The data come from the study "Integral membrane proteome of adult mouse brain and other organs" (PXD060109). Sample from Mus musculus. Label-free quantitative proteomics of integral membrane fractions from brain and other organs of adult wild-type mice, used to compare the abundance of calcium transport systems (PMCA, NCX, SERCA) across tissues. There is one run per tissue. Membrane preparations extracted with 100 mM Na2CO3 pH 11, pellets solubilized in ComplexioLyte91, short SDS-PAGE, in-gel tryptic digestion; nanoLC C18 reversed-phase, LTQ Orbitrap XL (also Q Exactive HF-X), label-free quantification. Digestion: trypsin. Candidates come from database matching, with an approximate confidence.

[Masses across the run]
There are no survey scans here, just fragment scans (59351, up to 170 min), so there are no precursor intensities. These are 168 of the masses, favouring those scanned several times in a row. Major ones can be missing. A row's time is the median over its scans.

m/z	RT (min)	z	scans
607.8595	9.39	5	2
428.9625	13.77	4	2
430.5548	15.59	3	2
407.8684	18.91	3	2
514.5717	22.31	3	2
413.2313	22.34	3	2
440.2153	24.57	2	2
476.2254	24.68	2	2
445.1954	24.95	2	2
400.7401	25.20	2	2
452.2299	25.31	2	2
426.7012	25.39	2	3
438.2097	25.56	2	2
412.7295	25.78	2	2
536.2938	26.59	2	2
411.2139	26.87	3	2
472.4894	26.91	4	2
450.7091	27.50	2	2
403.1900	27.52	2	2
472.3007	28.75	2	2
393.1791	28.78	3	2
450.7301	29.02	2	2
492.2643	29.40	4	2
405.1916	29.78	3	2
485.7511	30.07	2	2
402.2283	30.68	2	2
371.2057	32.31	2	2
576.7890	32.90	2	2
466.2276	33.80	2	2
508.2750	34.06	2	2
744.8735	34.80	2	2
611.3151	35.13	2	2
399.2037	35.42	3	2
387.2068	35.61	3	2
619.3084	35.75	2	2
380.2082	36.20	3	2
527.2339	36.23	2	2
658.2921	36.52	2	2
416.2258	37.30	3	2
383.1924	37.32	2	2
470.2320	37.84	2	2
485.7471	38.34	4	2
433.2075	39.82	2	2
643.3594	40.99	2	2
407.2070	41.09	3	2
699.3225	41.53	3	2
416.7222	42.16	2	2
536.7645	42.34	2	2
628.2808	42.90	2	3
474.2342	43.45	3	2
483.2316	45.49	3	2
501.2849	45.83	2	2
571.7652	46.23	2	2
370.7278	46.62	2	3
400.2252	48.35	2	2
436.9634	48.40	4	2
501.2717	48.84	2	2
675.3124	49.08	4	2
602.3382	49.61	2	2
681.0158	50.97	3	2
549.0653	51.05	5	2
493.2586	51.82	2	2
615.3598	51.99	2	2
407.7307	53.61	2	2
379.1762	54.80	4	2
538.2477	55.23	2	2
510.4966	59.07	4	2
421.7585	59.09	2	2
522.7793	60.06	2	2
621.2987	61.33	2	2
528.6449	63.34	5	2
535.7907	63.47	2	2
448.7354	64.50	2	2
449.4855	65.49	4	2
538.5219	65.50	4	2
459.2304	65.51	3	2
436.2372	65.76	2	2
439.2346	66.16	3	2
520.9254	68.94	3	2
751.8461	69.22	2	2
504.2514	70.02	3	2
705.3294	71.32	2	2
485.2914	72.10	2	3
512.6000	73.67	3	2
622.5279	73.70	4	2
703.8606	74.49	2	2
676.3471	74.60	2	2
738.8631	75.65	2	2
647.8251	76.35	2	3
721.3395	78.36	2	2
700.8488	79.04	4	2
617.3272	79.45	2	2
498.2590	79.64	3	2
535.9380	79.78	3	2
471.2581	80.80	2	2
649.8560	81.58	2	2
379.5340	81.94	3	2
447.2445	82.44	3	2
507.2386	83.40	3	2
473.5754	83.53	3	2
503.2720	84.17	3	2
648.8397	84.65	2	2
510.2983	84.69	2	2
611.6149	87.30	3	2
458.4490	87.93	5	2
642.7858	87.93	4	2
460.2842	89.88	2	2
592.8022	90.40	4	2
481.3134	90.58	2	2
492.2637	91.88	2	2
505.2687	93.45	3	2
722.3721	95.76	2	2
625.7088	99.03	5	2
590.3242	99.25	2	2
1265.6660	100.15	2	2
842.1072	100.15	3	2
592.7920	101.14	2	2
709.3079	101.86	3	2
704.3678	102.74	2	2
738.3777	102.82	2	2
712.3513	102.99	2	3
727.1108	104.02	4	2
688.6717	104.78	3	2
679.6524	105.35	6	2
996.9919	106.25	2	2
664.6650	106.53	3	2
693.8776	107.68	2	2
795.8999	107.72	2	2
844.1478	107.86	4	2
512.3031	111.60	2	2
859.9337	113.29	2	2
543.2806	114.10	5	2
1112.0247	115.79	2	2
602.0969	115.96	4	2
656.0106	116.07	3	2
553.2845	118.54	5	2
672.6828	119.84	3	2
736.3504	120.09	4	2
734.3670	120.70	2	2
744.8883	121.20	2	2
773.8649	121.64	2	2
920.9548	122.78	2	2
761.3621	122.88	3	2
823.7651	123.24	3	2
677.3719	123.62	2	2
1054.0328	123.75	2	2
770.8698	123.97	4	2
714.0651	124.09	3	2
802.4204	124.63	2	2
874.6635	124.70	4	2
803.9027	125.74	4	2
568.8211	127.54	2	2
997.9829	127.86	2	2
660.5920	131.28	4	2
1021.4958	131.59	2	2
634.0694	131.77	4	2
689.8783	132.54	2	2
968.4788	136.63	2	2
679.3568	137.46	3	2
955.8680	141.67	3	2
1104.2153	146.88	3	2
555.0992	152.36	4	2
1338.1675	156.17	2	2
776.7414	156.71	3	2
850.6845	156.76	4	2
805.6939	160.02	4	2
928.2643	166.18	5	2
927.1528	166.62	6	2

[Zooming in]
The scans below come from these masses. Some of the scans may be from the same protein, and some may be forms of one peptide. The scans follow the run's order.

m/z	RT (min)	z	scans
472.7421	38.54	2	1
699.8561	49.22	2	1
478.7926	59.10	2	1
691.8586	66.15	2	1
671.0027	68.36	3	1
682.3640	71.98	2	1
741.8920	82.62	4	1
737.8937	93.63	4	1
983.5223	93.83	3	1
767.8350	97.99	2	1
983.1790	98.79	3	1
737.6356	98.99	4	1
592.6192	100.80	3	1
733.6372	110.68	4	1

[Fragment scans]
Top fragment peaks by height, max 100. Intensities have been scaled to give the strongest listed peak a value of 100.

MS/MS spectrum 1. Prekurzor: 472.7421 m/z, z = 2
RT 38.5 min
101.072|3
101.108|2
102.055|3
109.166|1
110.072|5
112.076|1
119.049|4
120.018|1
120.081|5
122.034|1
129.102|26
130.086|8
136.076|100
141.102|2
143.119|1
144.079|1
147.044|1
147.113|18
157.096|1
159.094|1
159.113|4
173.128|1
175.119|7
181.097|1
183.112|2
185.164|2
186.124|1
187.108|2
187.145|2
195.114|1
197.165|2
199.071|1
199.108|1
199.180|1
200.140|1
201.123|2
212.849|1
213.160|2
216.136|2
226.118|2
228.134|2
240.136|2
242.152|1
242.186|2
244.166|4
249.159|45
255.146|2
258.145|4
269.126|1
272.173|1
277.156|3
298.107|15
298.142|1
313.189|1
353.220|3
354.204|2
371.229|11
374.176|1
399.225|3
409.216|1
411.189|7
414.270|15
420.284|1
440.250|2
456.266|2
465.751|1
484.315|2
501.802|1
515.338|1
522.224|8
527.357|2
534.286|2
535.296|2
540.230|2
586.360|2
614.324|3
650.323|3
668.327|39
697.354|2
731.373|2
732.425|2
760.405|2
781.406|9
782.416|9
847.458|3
Candidates, best first:
  YIKELC(+47.98)K	highly likely
Peak assignments: imm K 101.11; imm E 102.06; y1-H2O 129.10; y1-NH3 130.09; imm Y 136.08; y1 147.11; int. KE-H2O 240.14; int. IK 242.19; a2 249.16; int. KE 258.15; b2 277.16; y2 298.11; int. IKE-H2O 353.22; int. IKE 371.23; y3 411.19; int. IKEL 484.32; y4-H2O 522.22; b4 534.29; y4 540.23; y5-H2O 650.32; y5 668.33; y6 781.41

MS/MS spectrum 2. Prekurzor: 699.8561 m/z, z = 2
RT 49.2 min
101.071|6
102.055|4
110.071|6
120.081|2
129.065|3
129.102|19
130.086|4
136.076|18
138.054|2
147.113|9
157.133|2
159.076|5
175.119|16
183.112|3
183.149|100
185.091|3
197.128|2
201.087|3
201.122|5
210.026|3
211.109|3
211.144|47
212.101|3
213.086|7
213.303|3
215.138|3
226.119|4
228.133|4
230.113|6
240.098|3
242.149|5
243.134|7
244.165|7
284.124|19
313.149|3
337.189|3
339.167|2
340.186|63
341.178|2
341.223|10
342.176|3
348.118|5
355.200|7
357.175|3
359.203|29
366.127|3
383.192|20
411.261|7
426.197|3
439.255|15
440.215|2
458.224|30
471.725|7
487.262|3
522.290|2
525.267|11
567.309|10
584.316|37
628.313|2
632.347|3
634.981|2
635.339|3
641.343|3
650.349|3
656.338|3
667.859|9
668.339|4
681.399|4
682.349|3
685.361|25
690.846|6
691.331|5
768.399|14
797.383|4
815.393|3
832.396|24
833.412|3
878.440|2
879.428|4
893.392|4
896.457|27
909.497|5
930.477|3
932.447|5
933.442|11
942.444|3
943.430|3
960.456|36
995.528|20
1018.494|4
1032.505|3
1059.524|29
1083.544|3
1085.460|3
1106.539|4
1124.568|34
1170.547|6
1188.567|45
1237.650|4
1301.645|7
Candidates, best first:
  PIEVQM(+15.99)TPQPSR	almost certain
Peak assignments: imm Q 101.07; imm E 102.06; y1 175.12; a2 183.15; int. PS 185.09; b2 211.14; int. IE-CO 215.14; int. PQ 226.12; int. VQ 228.13; int. IE 243.13; int. QPS 313.15; int. EVQ-H2O 339.17; b3 340.19; y3-NH3 342.18; int. EVQ 357.18; y3 359.20; a4 411.26; b4 439.26; y8-H2O²⁺ 471.73; y4 487.26; b5 567.31; y5 584.32; b6-CH4SO 650.35; parent-CH4SO²⁺ 667.86; y6-NH3 668.34; y6 685.36; parent-H2O²⁺ 690.85; y7-CH4SO 768.40; b7-H2O 797.38; b7 815.39; y7 832.40; y8-CH4SO 896.46; y8-H2O 942.44; y8-NH3 943.43; y8 960.46; y9-CH4SO 995.53; y9 1059.52; y10-CH4SO 1124.57; y10-H2O 1170.55; y10 1188.57; y11-CH4SO 1237.65; y11 1301.65

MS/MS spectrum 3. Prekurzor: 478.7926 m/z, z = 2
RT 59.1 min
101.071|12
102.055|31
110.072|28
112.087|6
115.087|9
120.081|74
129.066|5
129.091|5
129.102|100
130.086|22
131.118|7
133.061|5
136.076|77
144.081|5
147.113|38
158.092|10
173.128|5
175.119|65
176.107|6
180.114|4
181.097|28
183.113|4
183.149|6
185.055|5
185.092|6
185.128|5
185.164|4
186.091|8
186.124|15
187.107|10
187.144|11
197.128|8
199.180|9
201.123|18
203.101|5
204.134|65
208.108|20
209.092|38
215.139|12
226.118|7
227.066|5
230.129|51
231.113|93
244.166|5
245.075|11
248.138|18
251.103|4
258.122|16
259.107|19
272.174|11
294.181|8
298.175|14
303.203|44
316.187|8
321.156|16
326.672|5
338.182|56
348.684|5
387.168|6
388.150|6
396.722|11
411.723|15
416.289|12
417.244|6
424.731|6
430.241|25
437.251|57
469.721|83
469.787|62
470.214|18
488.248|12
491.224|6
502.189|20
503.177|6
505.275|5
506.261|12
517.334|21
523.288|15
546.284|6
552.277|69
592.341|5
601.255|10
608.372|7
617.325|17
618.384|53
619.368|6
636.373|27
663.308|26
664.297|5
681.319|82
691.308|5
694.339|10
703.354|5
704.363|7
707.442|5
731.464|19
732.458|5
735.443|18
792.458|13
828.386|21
Candidates, best first:
  QPITTIVGK	almost certain
Peak assignments: a1 101.07; y1-H2O 129.10; y1-NH3 130.09; y1 147.11; y2-H2O 186.12; y2-NH3 187.11; y2 204.13; b2-H2O 208.11; b2-NH3 209.09; b2 226.12; int. ITT-H2O 298.18; y3 303.20; int. ITT 316.19; y4 416.29; parent-H2O²⁺ 469.79; y5 517.33; b5-H2O 523.29; y6 618.38; b6-H2O 636.37; y7 731.46; b7-H2O 735.44; b8-H2O 792.46

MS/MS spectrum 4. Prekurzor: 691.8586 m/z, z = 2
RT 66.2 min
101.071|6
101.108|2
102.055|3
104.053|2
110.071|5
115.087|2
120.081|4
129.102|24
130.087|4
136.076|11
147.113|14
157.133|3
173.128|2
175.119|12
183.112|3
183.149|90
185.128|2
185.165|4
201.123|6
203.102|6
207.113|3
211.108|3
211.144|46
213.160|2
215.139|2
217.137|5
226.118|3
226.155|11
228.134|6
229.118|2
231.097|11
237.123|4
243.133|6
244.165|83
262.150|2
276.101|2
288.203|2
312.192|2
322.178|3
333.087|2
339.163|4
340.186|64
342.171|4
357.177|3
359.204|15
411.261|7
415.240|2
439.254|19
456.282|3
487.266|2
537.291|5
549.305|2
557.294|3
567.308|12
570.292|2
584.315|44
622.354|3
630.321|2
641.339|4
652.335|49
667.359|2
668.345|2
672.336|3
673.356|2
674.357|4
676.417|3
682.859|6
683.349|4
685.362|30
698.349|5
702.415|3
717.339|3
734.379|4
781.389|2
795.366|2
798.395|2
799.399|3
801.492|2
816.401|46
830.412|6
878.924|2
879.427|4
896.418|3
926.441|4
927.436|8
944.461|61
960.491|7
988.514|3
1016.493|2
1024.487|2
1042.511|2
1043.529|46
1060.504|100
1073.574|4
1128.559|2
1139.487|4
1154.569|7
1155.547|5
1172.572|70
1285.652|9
Against scan 2, the neutral mass is about 15.99 Da lighter. Shared peaks include scan 2's b3, b4, b5, y1, y3, y4, y5 and y6. Moved by the same mass: that scan's b7 to 799.40, y7 to 816.40, y8 to 944.46, y9 to 1043.53, y10 to 1172.57.
Candidates, best first:
  PIEVQMTPQPSR	almost certain
Peak assignments: imm Q 101.07; imm E 102.06; imm M 104.05; y1 175.12; a2 183.15; int. EV-CO 201.12; int. EV-H2O 211.11; b2 211.14; int. IE-CO 215.14; int. PQ 226.12; int. VQ 228.13; int. EV 229.12; int. IE 243.13; y2 262.15; a3 312.19; b3-H2O 322.18; b3 340.19; int. EVQ 357.18; y3 359.20; a4 411.26; b4 439.25; y4 487.27; b5-H2O 549.31; b5 567.31; y5 584.32; parent-NH3²⁺ 683.35; y6 685.36; b6 698.35; b7-H2O 781.39; y7-H2O 798.40; b7 799.40; y7 816.40; b8-NH3 879.43; y8-H2O 926.44; y8-NH3 927.44; y8 944.46; y9 1043.53; y10-H2O 1154.57; y10-NH3 1155.55; y10 1172.57; y11 1285.65

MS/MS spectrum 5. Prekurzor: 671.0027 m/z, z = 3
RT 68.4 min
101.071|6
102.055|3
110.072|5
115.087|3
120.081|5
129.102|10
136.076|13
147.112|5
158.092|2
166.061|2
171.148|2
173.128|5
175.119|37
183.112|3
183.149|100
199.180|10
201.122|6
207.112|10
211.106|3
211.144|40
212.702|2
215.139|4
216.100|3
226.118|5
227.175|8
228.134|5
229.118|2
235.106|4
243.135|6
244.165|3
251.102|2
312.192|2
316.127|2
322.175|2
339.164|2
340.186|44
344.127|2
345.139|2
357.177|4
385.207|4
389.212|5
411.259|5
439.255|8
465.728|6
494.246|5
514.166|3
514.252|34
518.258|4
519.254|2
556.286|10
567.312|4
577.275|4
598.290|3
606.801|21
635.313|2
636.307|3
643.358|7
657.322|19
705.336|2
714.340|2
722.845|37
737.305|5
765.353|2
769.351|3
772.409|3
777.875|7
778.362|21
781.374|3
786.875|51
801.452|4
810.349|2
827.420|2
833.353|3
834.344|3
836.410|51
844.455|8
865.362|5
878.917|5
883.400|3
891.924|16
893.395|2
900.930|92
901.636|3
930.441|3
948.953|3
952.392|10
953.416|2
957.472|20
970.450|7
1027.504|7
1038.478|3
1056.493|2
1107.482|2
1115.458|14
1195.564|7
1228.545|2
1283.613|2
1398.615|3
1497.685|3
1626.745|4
Compared with scan 4, the neutral mass is about 628.28 Da heavier. Shared peaks include that scan's b2, b3, b4, b5 and y1.
Candidates, best first:
  PIEVQMTPQPSREEVDR	almost certain
Peak assignments: imm Q 101.07; imm E 102.06; y1-NH3 158.09; y1 175.12; a2 183.15; int. EV-CO 201.12; int. EV-H2O 211.11; b2 211.14; int. IE-CO 215.14; int. PQ 226.12; int. VQ 228.13; int. EV 229.12; int. IE 243.14; a3 312.19; b3-H2O 322.18; int. EVQ-H2O 339.16; b3 340.19; int. EVQ 357.18; y3 389.21; a4 411.26; b4 439.26; y8²⁺ 494.25; y4 518.26; b5 567.31; y10-NH3²⁺ 598.29; y10²⁺ 606.80; y11²⁺ 657.32; y12²⁺ 722.85; y13-H2O²⁺ 777.88; y13-NH3²⁺ 778.36; y13²⁺ 786.88; y14²⁺ 836.41; y15-H2O²⁺ 891.92; y15²⁺ 900.93; y16-NH3²⁺ 948.95; y16²⁺ 957.47; y8-NH3 970.45; y10-NH3 1195.56

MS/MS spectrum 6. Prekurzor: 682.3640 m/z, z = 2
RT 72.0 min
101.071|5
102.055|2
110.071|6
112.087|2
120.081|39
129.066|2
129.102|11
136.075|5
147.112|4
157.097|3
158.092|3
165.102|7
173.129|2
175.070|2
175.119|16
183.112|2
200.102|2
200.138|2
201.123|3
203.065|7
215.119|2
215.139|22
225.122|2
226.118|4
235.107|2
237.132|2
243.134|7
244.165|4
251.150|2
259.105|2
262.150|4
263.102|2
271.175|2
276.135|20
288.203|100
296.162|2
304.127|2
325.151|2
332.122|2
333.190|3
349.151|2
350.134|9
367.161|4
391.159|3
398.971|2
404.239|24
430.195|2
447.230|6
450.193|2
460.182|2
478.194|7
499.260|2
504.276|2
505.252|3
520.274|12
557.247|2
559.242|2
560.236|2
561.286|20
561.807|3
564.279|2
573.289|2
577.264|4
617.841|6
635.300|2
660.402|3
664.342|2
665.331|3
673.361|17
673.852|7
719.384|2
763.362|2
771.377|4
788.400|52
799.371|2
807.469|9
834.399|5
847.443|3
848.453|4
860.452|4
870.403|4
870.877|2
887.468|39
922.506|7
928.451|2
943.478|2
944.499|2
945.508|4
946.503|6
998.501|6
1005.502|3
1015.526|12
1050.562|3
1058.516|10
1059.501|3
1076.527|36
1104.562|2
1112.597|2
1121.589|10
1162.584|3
Candidates, best first: not identified
Some peaks fit a peptide that may have been co-isolated: SDFQVNLNNASR/2 at m/z 682.83, with y1 175.12; b2 203.07; y2 262.15; y3 333.19; b3 350.13; y4 447.23; b4 478.19; b5 577.26; y7 788.40; y8 887.47; y9 1015.53

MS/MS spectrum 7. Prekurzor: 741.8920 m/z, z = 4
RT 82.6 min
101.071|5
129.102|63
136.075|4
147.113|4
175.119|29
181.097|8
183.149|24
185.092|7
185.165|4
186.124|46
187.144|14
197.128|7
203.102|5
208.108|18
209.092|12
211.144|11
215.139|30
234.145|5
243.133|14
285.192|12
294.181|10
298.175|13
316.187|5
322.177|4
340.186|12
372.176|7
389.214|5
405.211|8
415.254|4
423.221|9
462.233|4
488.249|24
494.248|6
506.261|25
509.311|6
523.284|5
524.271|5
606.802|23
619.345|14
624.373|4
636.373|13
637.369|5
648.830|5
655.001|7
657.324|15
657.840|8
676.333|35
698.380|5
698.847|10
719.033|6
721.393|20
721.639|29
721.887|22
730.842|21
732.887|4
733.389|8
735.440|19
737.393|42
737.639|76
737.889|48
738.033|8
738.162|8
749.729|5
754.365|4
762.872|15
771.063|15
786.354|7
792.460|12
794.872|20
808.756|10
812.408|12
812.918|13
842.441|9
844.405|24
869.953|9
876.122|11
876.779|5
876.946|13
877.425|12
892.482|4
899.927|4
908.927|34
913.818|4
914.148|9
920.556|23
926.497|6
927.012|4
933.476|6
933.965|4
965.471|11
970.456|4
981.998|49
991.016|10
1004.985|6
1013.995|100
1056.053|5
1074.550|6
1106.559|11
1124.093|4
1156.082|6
Compared with scan 5, the neutral mass is about 953.55 Da heavier. Recurring here: that scan's y1, y3, y8²⁺, y10²⁺ and y11²⁺.
Candidates, best first:
  QPITTIVGKPIEVQM(+15.99)TPQPSREEVDR	almost certain
Peak assignments: a1 101.07; y1 175.12; int. PI-CO 183.15; int. PS 185.09; int. GK 186.12; int. IT-CO 187.14; int. IT-H2O 197.13; int. TT 203.10; b2-H2O 208.11; b2-NH3 209.09; int. PI 211.14; int. IT 215.14; int. IE 243.13; int. VGK 285.19; int. ITT-H2O 298.18; int. ITT 316.19; b3-NH3 322.18; int. PIE 340.19; y3 389.21; int. TTIV 415.25; b4-NH3 423.22; y8²⁺ 494.25; b10-H2O²⁺ 509.31; b5-H2O 523.28; b5-NH3 524.27; y10²⁺ 606.80; b6-H2O 636.37; y11²⁺ 657.32; y17³⁺ 676.33; y12-CH4SO²⁺ 698.85; y18³⁺ 719.03; y12²⁺ 730.84; b7-H2O 735.44; parent-H2O⁴⁺ 737.39; parent-NH3⁴⁺ 737.64; parent-NH3⁴⁺+i 737.89; y19³⁺ 738.03; y13-CH4SO²⁺ 762.87; y20³⁺ 771.06; y13-NH3²⁺ 786.35; b8-H2O 792.46; y13²⁺ 794.87; y21³⁺ 808.76; y14-CH4SO²⁺ 812.41; y22³⁺ 842.44; y14²⁺ 844.41; y23³⁺ 876.12; b24³⁺ 892.48; y15-H2O²⁺ 899.93; y15²⁺ 908.93; y24³⁺ 913.82; y24³⁺+i 914.15; b9-H2O 920.56; y16-CH4SO²⁺ 933.48; y16²⁺ 965.47; y8-NH3 970.46; y17-CH4SO²⁺ 982.00; y17-H2O²⁺ 1004.99; y17²⁺ 1014.00; y19-CH4SO²⁺ 1074.55; y19²⁺ 1106.56; y20-CH4SO²⁺ 1124.09; y20²⁺ 1156.08

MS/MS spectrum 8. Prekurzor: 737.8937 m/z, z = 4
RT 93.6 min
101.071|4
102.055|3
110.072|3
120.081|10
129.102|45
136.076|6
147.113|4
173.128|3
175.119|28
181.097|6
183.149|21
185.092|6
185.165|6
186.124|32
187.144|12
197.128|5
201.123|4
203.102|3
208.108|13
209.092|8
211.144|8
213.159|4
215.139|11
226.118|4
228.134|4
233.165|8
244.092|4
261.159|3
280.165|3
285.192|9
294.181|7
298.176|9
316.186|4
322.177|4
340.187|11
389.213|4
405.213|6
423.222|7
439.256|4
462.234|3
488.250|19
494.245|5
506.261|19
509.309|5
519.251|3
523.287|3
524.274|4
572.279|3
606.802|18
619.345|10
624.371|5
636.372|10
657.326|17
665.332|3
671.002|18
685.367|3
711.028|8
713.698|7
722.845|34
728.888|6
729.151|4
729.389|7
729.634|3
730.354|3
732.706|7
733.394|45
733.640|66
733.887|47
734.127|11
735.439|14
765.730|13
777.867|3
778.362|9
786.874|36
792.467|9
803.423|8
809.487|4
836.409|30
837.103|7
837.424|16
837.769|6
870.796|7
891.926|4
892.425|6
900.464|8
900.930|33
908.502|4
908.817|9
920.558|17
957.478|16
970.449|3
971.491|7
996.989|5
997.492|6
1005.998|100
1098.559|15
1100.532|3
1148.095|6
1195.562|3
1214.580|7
Compared with scan 7, the neutral mass is about 15.99 Da lighter. The peaks in common include that scan's y1, y3, y8²⁺, y10²⁺ and y11²⁺. Shifted by that mass, divided by the ion's charge: that scan's y12²⁺ to 722.85, y13²⁺ to 786.87, y14²⁺ to 836.41, y15²⁺ to 900.93, y16²⁺ to 957.48.
Candidates, best first:
  QPITTIVGKPIEVQMTPQPSREEVDR	almost certain
Peak assignments: a1 101.07; imm E 102.06; y1 175.12; int. PI-CO 183.15; int. PS 185.09; int. IV-CO 185.17; int. GK 186.12; int. IT-CO 187.14; int. IT-H2O 197.13; int. TT 203.10; b2-H2O 208.11; b2-NH3 209.09; int. PI 211.14; int. IV 213.16; int. IT 215.14; b2 226.12; int. VQ 228.13; int. VGK 285.19; int. ITT-H2O 298.18; int. ITT 316.19; b3-NH3 322.18; int. PIE 340.19; y3 389.21; b4-NH3 423.22; int. PIEV 439.26; y8²⁺ 494.25; b10-H2O²⁺ 509.31; b5-H2O 523.29; b5-NH3 524.27; y10²⁺ 606.80; b6-H2O 636.37; y11²⁺ 657.33; y17³⁺ 671.00; y18³⁺ 713.70; y12²⁺ 722.85; y19³⁺ 732.71; parent-H2O⁴⁺ 733.39; parent-NH3⁴⁺ 733.64; parent-NH3⁴⁺+i 733.89; b7-H2O 735.44; y20³⁺ 765.73; y13-H2O²⁺ 777.87; y13-NH3²⁺ 778.36; y13²⁺ 786.87; b8-H2O 792.47; y21³⁺ 803.42; y14²⁺ 836.41; y22³⁺ 837.10; y23³⁺ 870.80; y15-H2O²⁺ 891.93; y15-NH3²⁺ 892.43; y15²⁺ 900.93; b9-H2O 920.56; y16²⁺ 957.48; y8-NH3 970.45; y17-H2O²⁺ 996.99; y17-NH3²⁺ 997.49; y17²⁺ 1006.00; y19²⁺ 1098.56; y20²⁺ 1148.10; y10-NH3 1195.56

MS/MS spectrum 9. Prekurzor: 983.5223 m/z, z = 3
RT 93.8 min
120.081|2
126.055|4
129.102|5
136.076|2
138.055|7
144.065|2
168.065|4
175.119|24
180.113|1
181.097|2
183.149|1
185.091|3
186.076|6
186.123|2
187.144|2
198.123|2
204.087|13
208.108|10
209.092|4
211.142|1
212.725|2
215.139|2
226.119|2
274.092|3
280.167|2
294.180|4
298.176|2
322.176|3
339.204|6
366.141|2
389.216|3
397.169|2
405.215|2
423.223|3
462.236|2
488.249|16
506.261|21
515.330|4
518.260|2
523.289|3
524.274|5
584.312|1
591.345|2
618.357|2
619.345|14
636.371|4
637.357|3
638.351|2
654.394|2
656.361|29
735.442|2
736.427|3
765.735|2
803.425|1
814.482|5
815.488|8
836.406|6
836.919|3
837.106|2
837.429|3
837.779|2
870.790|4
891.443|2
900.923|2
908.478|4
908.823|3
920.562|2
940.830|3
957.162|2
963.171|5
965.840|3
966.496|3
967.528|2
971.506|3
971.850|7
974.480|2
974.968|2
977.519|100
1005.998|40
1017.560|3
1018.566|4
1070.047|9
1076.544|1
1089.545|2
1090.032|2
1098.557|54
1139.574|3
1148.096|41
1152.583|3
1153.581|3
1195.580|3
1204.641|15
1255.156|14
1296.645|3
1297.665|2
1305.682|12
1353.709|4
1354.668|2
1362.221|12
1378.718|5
Same neutral mass as scan 8, at another charge and at about the same time. Recurring here: scan 8's y1, y3, y14²⁺, y15²⁺, y17²⁺, y19²⁺, y20²⁺ and y23³⁺.
Candidates, best first:
  QPITTIVGKPIEVQMTPQPSREEVDR	almost certain
Peak assignments: y1 175.12; int. PI-CO 183.15; int. PS 185.09; int. GK 186.12; int. IT-CO 187.14; a2 198.12; b2-H2O 208.11; b2-NH3 209.09; int. PI 211.14; int. IT 215.14; b2 226.12; b3-NH3 322.18; b3 339.20; y3 389.22; b4-NH3 423.22; y4 518.26; b5-H2O 523.29; b5-NH3 524.27; b6-H2O 636.37; b6-NH3 637.36; b6 654.39; b7-H2O 735.44; b7-NH3 736.43; y14²⁺ 836.41; y23³⁺ 870.79; y15²⁺ 900.92; b9-H2O 920.56; y25³⁺ 940.83; parent-H2O³⁺ 977.52; y17²⁺ 1006.00; y18²⁺ 1070.05; y19-H2O²⁺ 1089.55; y19-NH3²⁺ 1090.03; y19²⁺ 1098.56; y20-NH3²⁺ 1139.57; y20²⁺ 1148.10; y10-NH3 1195.58; y21²⁺ 1204.64; y22²⁺ 1255.16; y23²⁺ 1305.68; y24-NH3²⁺ 1353.71; y24²⁺ 1362.22; b25-H2O²⁺ 1378.72

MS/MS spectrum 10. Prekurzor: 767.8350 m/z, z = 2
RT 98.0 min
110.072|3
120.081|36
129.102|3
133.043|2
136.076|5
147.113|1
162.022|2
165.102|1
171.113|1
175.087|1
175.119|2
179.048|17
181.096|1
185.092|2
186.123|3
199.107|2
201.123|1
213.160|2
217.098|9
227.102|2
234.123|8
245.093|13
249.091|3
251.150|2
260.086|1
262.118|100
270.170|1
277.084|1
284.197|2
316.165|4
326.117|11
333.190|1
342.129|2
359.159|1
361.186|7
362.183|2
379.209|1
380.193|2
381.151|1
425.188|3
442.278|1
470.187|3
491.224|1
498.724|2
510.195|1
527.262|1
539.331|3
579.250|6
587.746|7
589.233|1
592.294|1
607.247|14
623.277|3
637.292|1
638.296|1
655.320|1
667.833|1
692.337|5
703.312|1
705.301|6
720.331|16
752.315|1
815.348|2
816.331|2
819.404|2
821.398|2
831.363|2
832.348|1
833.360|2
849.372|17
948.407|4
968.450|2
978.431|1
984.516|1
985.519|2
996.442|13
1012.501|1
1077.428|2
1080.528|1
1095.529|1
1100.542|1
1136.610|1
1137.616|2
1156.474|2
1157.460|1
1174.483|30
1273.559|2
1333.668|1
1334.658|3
Candidates, best first:
  FNVPEDQHLEFC(+57.02)	almost certain
Peak assignments: imm H 110.07; imm F 120.08; imm C(cam) 133.04; y1 179.05; int. PE-CO 199.11; int. PE 227.10; a2 234.12; b2-NH3 245.09; int. HL 251.15; b2 262.12; y2 326.12; a3 333.19; int. PED 342.13; b3 361.19; int. HLE-H2O 362.18; int. QHL 379.21; int. HLE 380.19; int. DQH 381.15; int. PEDQ 470.19; int. EDQH 510.20; int. HLEF 527.26; y9²⁺ 587.75; int. PEDQH 607.25; y5 705.30; int. PEDQHL 720.33; y6-H2O 815.35; y6-NH3 816.33; y6 833.36; y8 1077.43; y9-H2O 1156.47; y9-NH3 1157.46; y9 1174.48; y10 1273.56

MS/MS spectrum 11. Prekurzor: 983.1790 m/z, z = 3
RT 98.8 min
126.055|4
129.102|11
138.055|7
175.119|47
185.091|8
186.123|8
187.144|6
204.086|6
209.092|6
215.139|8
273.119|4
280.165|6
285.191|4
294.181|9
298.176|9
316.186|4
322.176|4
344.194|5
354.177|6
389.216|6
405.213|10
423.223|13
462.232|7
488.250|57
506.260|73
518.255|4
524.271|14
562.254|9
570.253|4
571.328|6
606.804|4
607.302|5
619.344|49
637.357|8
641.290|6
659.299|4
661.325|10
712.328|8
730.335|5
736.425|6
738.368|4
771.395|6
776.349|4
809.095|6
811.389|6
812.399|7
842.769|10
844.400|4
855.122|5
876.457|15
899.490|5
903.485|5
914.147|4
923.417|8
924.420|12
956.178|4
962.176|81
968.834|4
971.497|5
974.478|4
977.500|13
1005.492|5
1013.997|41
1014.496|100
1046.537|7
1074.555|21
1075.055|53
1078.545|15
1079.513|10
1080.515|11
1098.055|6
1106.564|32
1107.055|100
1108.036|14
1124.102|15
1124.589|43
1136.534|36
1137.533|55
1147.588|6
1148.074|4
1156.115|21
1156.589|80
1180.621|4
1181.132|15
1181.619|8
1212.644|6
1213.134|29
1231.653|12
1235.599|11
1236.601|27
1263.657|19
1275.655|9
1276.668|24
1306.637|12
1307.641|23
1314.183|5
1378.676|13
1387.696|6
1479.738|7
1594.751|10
Against scan 7, this peptide measures about 17.02 Da lighter. Recurring here: scan 7's y1, y3, y10²⁺, y14²⁺, y17²⁺ and y19²⁺.
Candidates, best first:
  (-17.03)-QPITTIVGKPIEVQM(+15.99)TPQPSREEVDR	highly likely
Peak assignments: y1 175.12; b2 209.09; y2-NH3 273.12; int. VGK 285.19; a3 294.18; int. ITT-H2O 298.18; int. ITT 316.19; b3 322.18; y3 389.22; b4-H2O 405.21; b4 423.22; b5-H2O 506.26; y4 518.26; b5 524.27; y10²⁺ 606.80; y10²⁺+i 607.30; b6-H2O 619.34; b6 637.36; b7 736.43; y14²⁺ 844.40; parent-NH3³⁺ 977.50; y17-NH3²⁺ 1005.49; y17²⁺ 1014.00; y19-CH4SO²⁺ 1074.56; y19-NH3²⁺ 1098.06; y19²⁺ 1106.56; y20-NH3²⁺ 1147.59; y21²⁺ 1212.64; b25-NH3²⁺ 1378.68

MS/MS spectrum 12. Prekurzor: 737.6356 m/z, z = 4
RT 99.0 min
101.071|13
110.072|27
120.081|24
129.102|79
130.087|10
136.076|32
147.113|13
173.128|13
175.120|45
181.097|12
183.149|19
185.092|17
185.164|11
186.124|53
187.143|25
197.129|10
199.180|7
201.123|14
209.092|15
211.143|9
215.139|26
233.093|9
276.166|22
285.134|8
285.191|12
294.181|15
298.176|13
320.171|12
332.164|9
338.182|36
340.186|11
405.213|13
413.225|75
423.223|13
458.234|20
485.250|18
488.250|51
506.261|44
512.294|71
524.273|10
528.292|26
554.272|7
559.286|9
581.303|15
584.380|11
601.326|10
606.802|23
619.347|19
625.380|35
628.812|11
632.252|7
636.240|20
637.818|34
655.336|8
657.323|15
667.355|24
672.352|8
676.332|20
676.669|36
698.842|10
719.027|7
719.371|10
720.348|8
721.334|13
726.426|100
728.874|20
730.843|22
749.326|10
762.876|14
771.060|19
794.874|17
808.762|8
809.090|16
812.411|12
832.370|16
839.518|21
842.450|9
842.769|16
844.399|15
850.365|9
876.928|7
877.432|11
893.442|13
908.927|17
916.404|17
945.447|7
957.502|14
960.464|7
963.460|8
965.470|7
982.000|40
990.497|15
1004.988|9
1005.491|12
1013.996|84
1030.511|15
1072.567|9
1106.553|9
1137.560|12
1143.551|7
Same neutral mass as scan 11, in a different charge state and at about the same time. The peaks in common include that scan's b2, b4, b5, y1, y10²⁺, y14²⁺, y17²⁺ and y19²⁺.
Candidates, best first:
  (-17.03)-QPITTIVGKPIEVQM(+15.99)TPQPSREEVDR	almost certain
Peak assignments: imm Q 101.07; y1 175.12; a2 181.10; b2 209.09; int. VGK 285.19; a3 294.18; int. PIE 340.19; b4-H2O 405.21; b4 423.22; b5-H2O 506.26; b5 524.27; y10²⁺ 606.80; b6-H2O 619.35; y11²⁺ 657.32; y17³⁺ 676.33; y17³⁺+i 676.67; y12-CH4SO²⁺ 698.84; y18³⁺ 719.03; y12²⁺ 730.84; y13-CH4SO²⁺ 762.88; y20³⁺ 771.06; y13²⁺ 794.87; y21³⁺ 808.76; y21³⁺+i 809.09; y14-CH4SO²⁺ 812.41; y22³⁺ 842.45; y14²⁺ 844.40; y15-CH4SO²⁺ 876.93; y15-CH4SO²⁺+i 877.43; y15²⁺ 908.93; y16²⁺ 965.47; y17-CH4SO²⁺ 982.00; y17-H2O²⁺ 1004.99; y17-NH3²⁺ 1005.49; y17²⁺ 1014.00; y19²⁺ 1106.55

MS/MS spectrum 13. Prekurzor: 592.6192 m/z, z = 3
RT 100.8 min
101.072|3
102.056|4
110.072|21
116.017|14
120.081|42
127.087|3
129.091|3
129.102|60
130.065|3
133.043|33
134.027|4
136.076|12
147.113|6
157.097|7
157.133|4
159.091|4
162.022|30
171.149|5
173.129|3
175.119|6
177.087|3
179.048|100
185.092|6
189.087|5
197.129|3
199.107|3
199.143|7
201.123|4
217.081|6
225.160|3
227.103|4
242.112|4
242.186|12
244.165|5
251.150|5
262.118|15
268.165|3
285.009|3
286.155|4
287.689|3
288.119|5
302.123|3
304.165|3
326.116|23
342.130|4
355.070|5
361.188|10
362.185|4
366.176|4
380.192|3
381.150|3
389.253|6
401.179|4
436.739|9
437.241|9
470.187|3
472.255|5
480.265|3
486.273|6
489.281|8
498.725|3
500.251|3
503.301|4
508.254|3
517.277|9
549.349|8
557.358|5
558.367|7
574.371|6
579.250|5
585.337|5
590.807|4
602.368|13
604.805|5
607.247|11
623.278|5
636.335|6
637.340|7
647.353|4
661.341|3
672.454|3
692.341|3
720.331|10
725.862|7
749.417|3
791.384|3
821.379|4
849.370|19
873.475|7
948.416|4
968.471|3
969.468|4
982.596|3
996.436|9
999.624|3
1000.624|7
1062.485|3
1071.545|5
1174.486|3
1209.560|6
Compared with scan 10, this peptide measures about 241.18 Da heavier. Shared peaks include scan 10's y1, y2 and y9. Shifted by that mass: that scan's b2 to 503.30 (b4 here), b3 to 602.37 (b5 here).
Candidates, best first:
  LKFNVPEDQHLEFC(+57.02)	almost certain
Peak assignments: imm Q 101.07; imm E 102.06; imm H 110.07; imm F 120.08; imm C(cam) 133.04; y1 179.05; b2-NH3 225.16; b2 242.19; y2 326.12; int. PED 342.13; int. FNV 361.19; int. HLE-H2O 362.19; int. HLE 380.19; int. DQH 381.15; b3 389.25; int. PEDQ 470.19; b8²⁺ 472.26; b4-NH3 486.27; int. KFNV 489.28; b4 503.30; int. QHLE 508.25; a5 574.37; b5-NH3 585.34; b5 602.37; b10²⁺ 604.81; int. PEDQH 607.25; b11²⁺ 661.34; int. PEDQHL 720.33; b12²⁺ 725.86; b9 1071.55; y9 1174.49

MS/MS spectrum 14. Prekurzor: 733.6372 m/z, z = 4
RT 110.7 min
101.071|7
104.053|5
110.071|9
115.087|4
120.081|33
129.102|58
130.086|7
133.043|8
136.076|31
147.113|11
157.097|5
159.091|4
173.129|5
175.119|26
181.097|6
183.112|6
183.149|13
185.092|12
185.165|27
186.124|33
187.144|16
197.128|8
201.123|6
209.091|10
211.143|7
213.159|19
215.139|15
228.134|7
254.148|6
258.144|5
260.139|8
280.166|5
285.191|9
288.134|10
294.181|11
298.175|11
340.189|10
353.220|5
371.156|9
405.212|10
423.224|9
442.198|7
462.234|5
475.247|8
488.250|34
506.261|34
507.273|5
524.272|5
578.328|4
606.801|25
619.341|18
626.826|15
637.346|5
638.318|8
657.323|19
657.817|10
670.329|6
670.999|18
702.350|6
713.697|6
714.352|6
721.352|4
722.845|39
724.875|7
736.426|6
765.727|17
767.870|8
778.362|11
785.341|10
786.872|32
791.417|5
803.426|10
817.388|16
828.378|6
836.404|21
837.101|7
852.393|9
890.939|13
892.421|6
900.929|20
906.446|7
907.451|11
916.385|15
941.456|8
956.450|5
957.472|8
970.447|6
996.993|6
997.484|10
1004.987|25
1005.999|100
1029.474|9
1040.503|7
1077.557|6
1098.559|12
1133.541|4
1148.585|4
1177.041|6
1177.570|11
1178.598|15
Compared with scan 12, this peptide measures about 15.99 Da lighter. Shared peaks include that scan's b2, b4, b5, y1, y10²⁺ and y11²⁺. Moved by the same mass, divided by the ion's charge: that scan's y12²⁺ to 722.85, y13²⁺ to 786.87, y14²⁺ to 836.40, y15²⁺ to 900.93, y16²⁺ to 957.47.
Candidates, best first:
  (-17.03)-QPITTIVGKPIEVQMTPQPSREEVDR	almost certain
Peak assignments: imm Q 101.07; imm M 104.05; int. VG-CO 129.10; int. VG 157.10; y1 175.12; a2 181.10; int. PI-CO 183.15; int. PS 185.09; int. IV-CO 185.17; int. GK 186.12; int. IT-CO 187.14; int. IT-H2O 197.13; b2 209.09; int. PI 211.14; int. IV 213.16; int. IT 215.14; int. VQ 228.13; int. VGK 285.19; a3 294.18; int. PIE 340.19; b4-H2O 405.21; b4 423.22; b5-H2O 506.26; b5 524.27; y10²⁺ 606.80; b6-H2O 619.34; b6 637.35; y11²⁺ 657.32; y17³⁺ 671.00; y18³⁺ 713.70; y12²⁺ 722.85; b7 736.43; y20³⁺ 765.73; y13-NH3²⁺ 778.36; y13²⁺ 786.87; y21³⁺ 803.43; y14²⁺ 836.40; y22³⁺ 837.10; y15-NH3²⁺ 892.42; y15²⁺ 900.93; y16²⁺ 957.47; y8-NH3 970.45; y17-H2O²⁺ 996.99; y17-NH3²⁺ 997.48; y17²⁺ 1006.00; y19²⁺ 1098.56

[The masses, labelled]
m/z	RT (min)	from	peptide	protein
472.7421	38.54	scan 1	YIKELC(+47.98)K	Mogat2
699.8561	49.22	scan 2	PIEVQM(+15.99)TPQPSR	Mogat2
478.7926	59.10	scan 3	QPITTIVGK	Mogat2
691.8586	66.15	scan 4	PIEVQMTPQPSR	Mogat2
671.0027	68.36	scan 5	PIEVQMTPQPSREEVDR	Mogat2
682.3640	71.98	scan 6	unlabelled	-
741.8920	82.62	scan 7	QPITTIVGKPIEVQM(+15.99)TPQPSREEVDR	Mogat2
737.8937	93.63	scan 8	QPITTIVGKPIEVQMTPQPSREEVDR	Mogat2
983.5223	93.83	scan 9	QPITTIVGKPIEVQMTPQPSREEVDR	Mogat2
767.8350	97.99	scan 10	FNVPEDQHLEFC(+57.02)	Mogat2
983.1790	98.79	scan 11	(-17.03)-QPITTIVGKPIEVQM(+15.99)TPQPSREEVDR	Mogat2
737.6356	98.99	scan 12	(-17.03)-QPITTIVGKPIEVQM(+15.99)TPQPSREEVDR	Mogat2
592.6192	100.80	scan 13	LKFNVPEDQHLEFC(+57.02)	Mogat2
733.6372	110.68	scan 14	(-17.03)-QPITTIVGKPIEVQMTPQPSREEVDR	Mogat2

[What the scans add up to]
- Scans 1, 2, 3, 4, 5, 7, 8, 9, 10, 11, 12, 13 and 14: 7 peptides of 2-acylglycerol O-acyltransferase 2 (Mogat2, Q80W94). These scans cover residues 278-303, 308-314 and 321-334 of its 334 residues.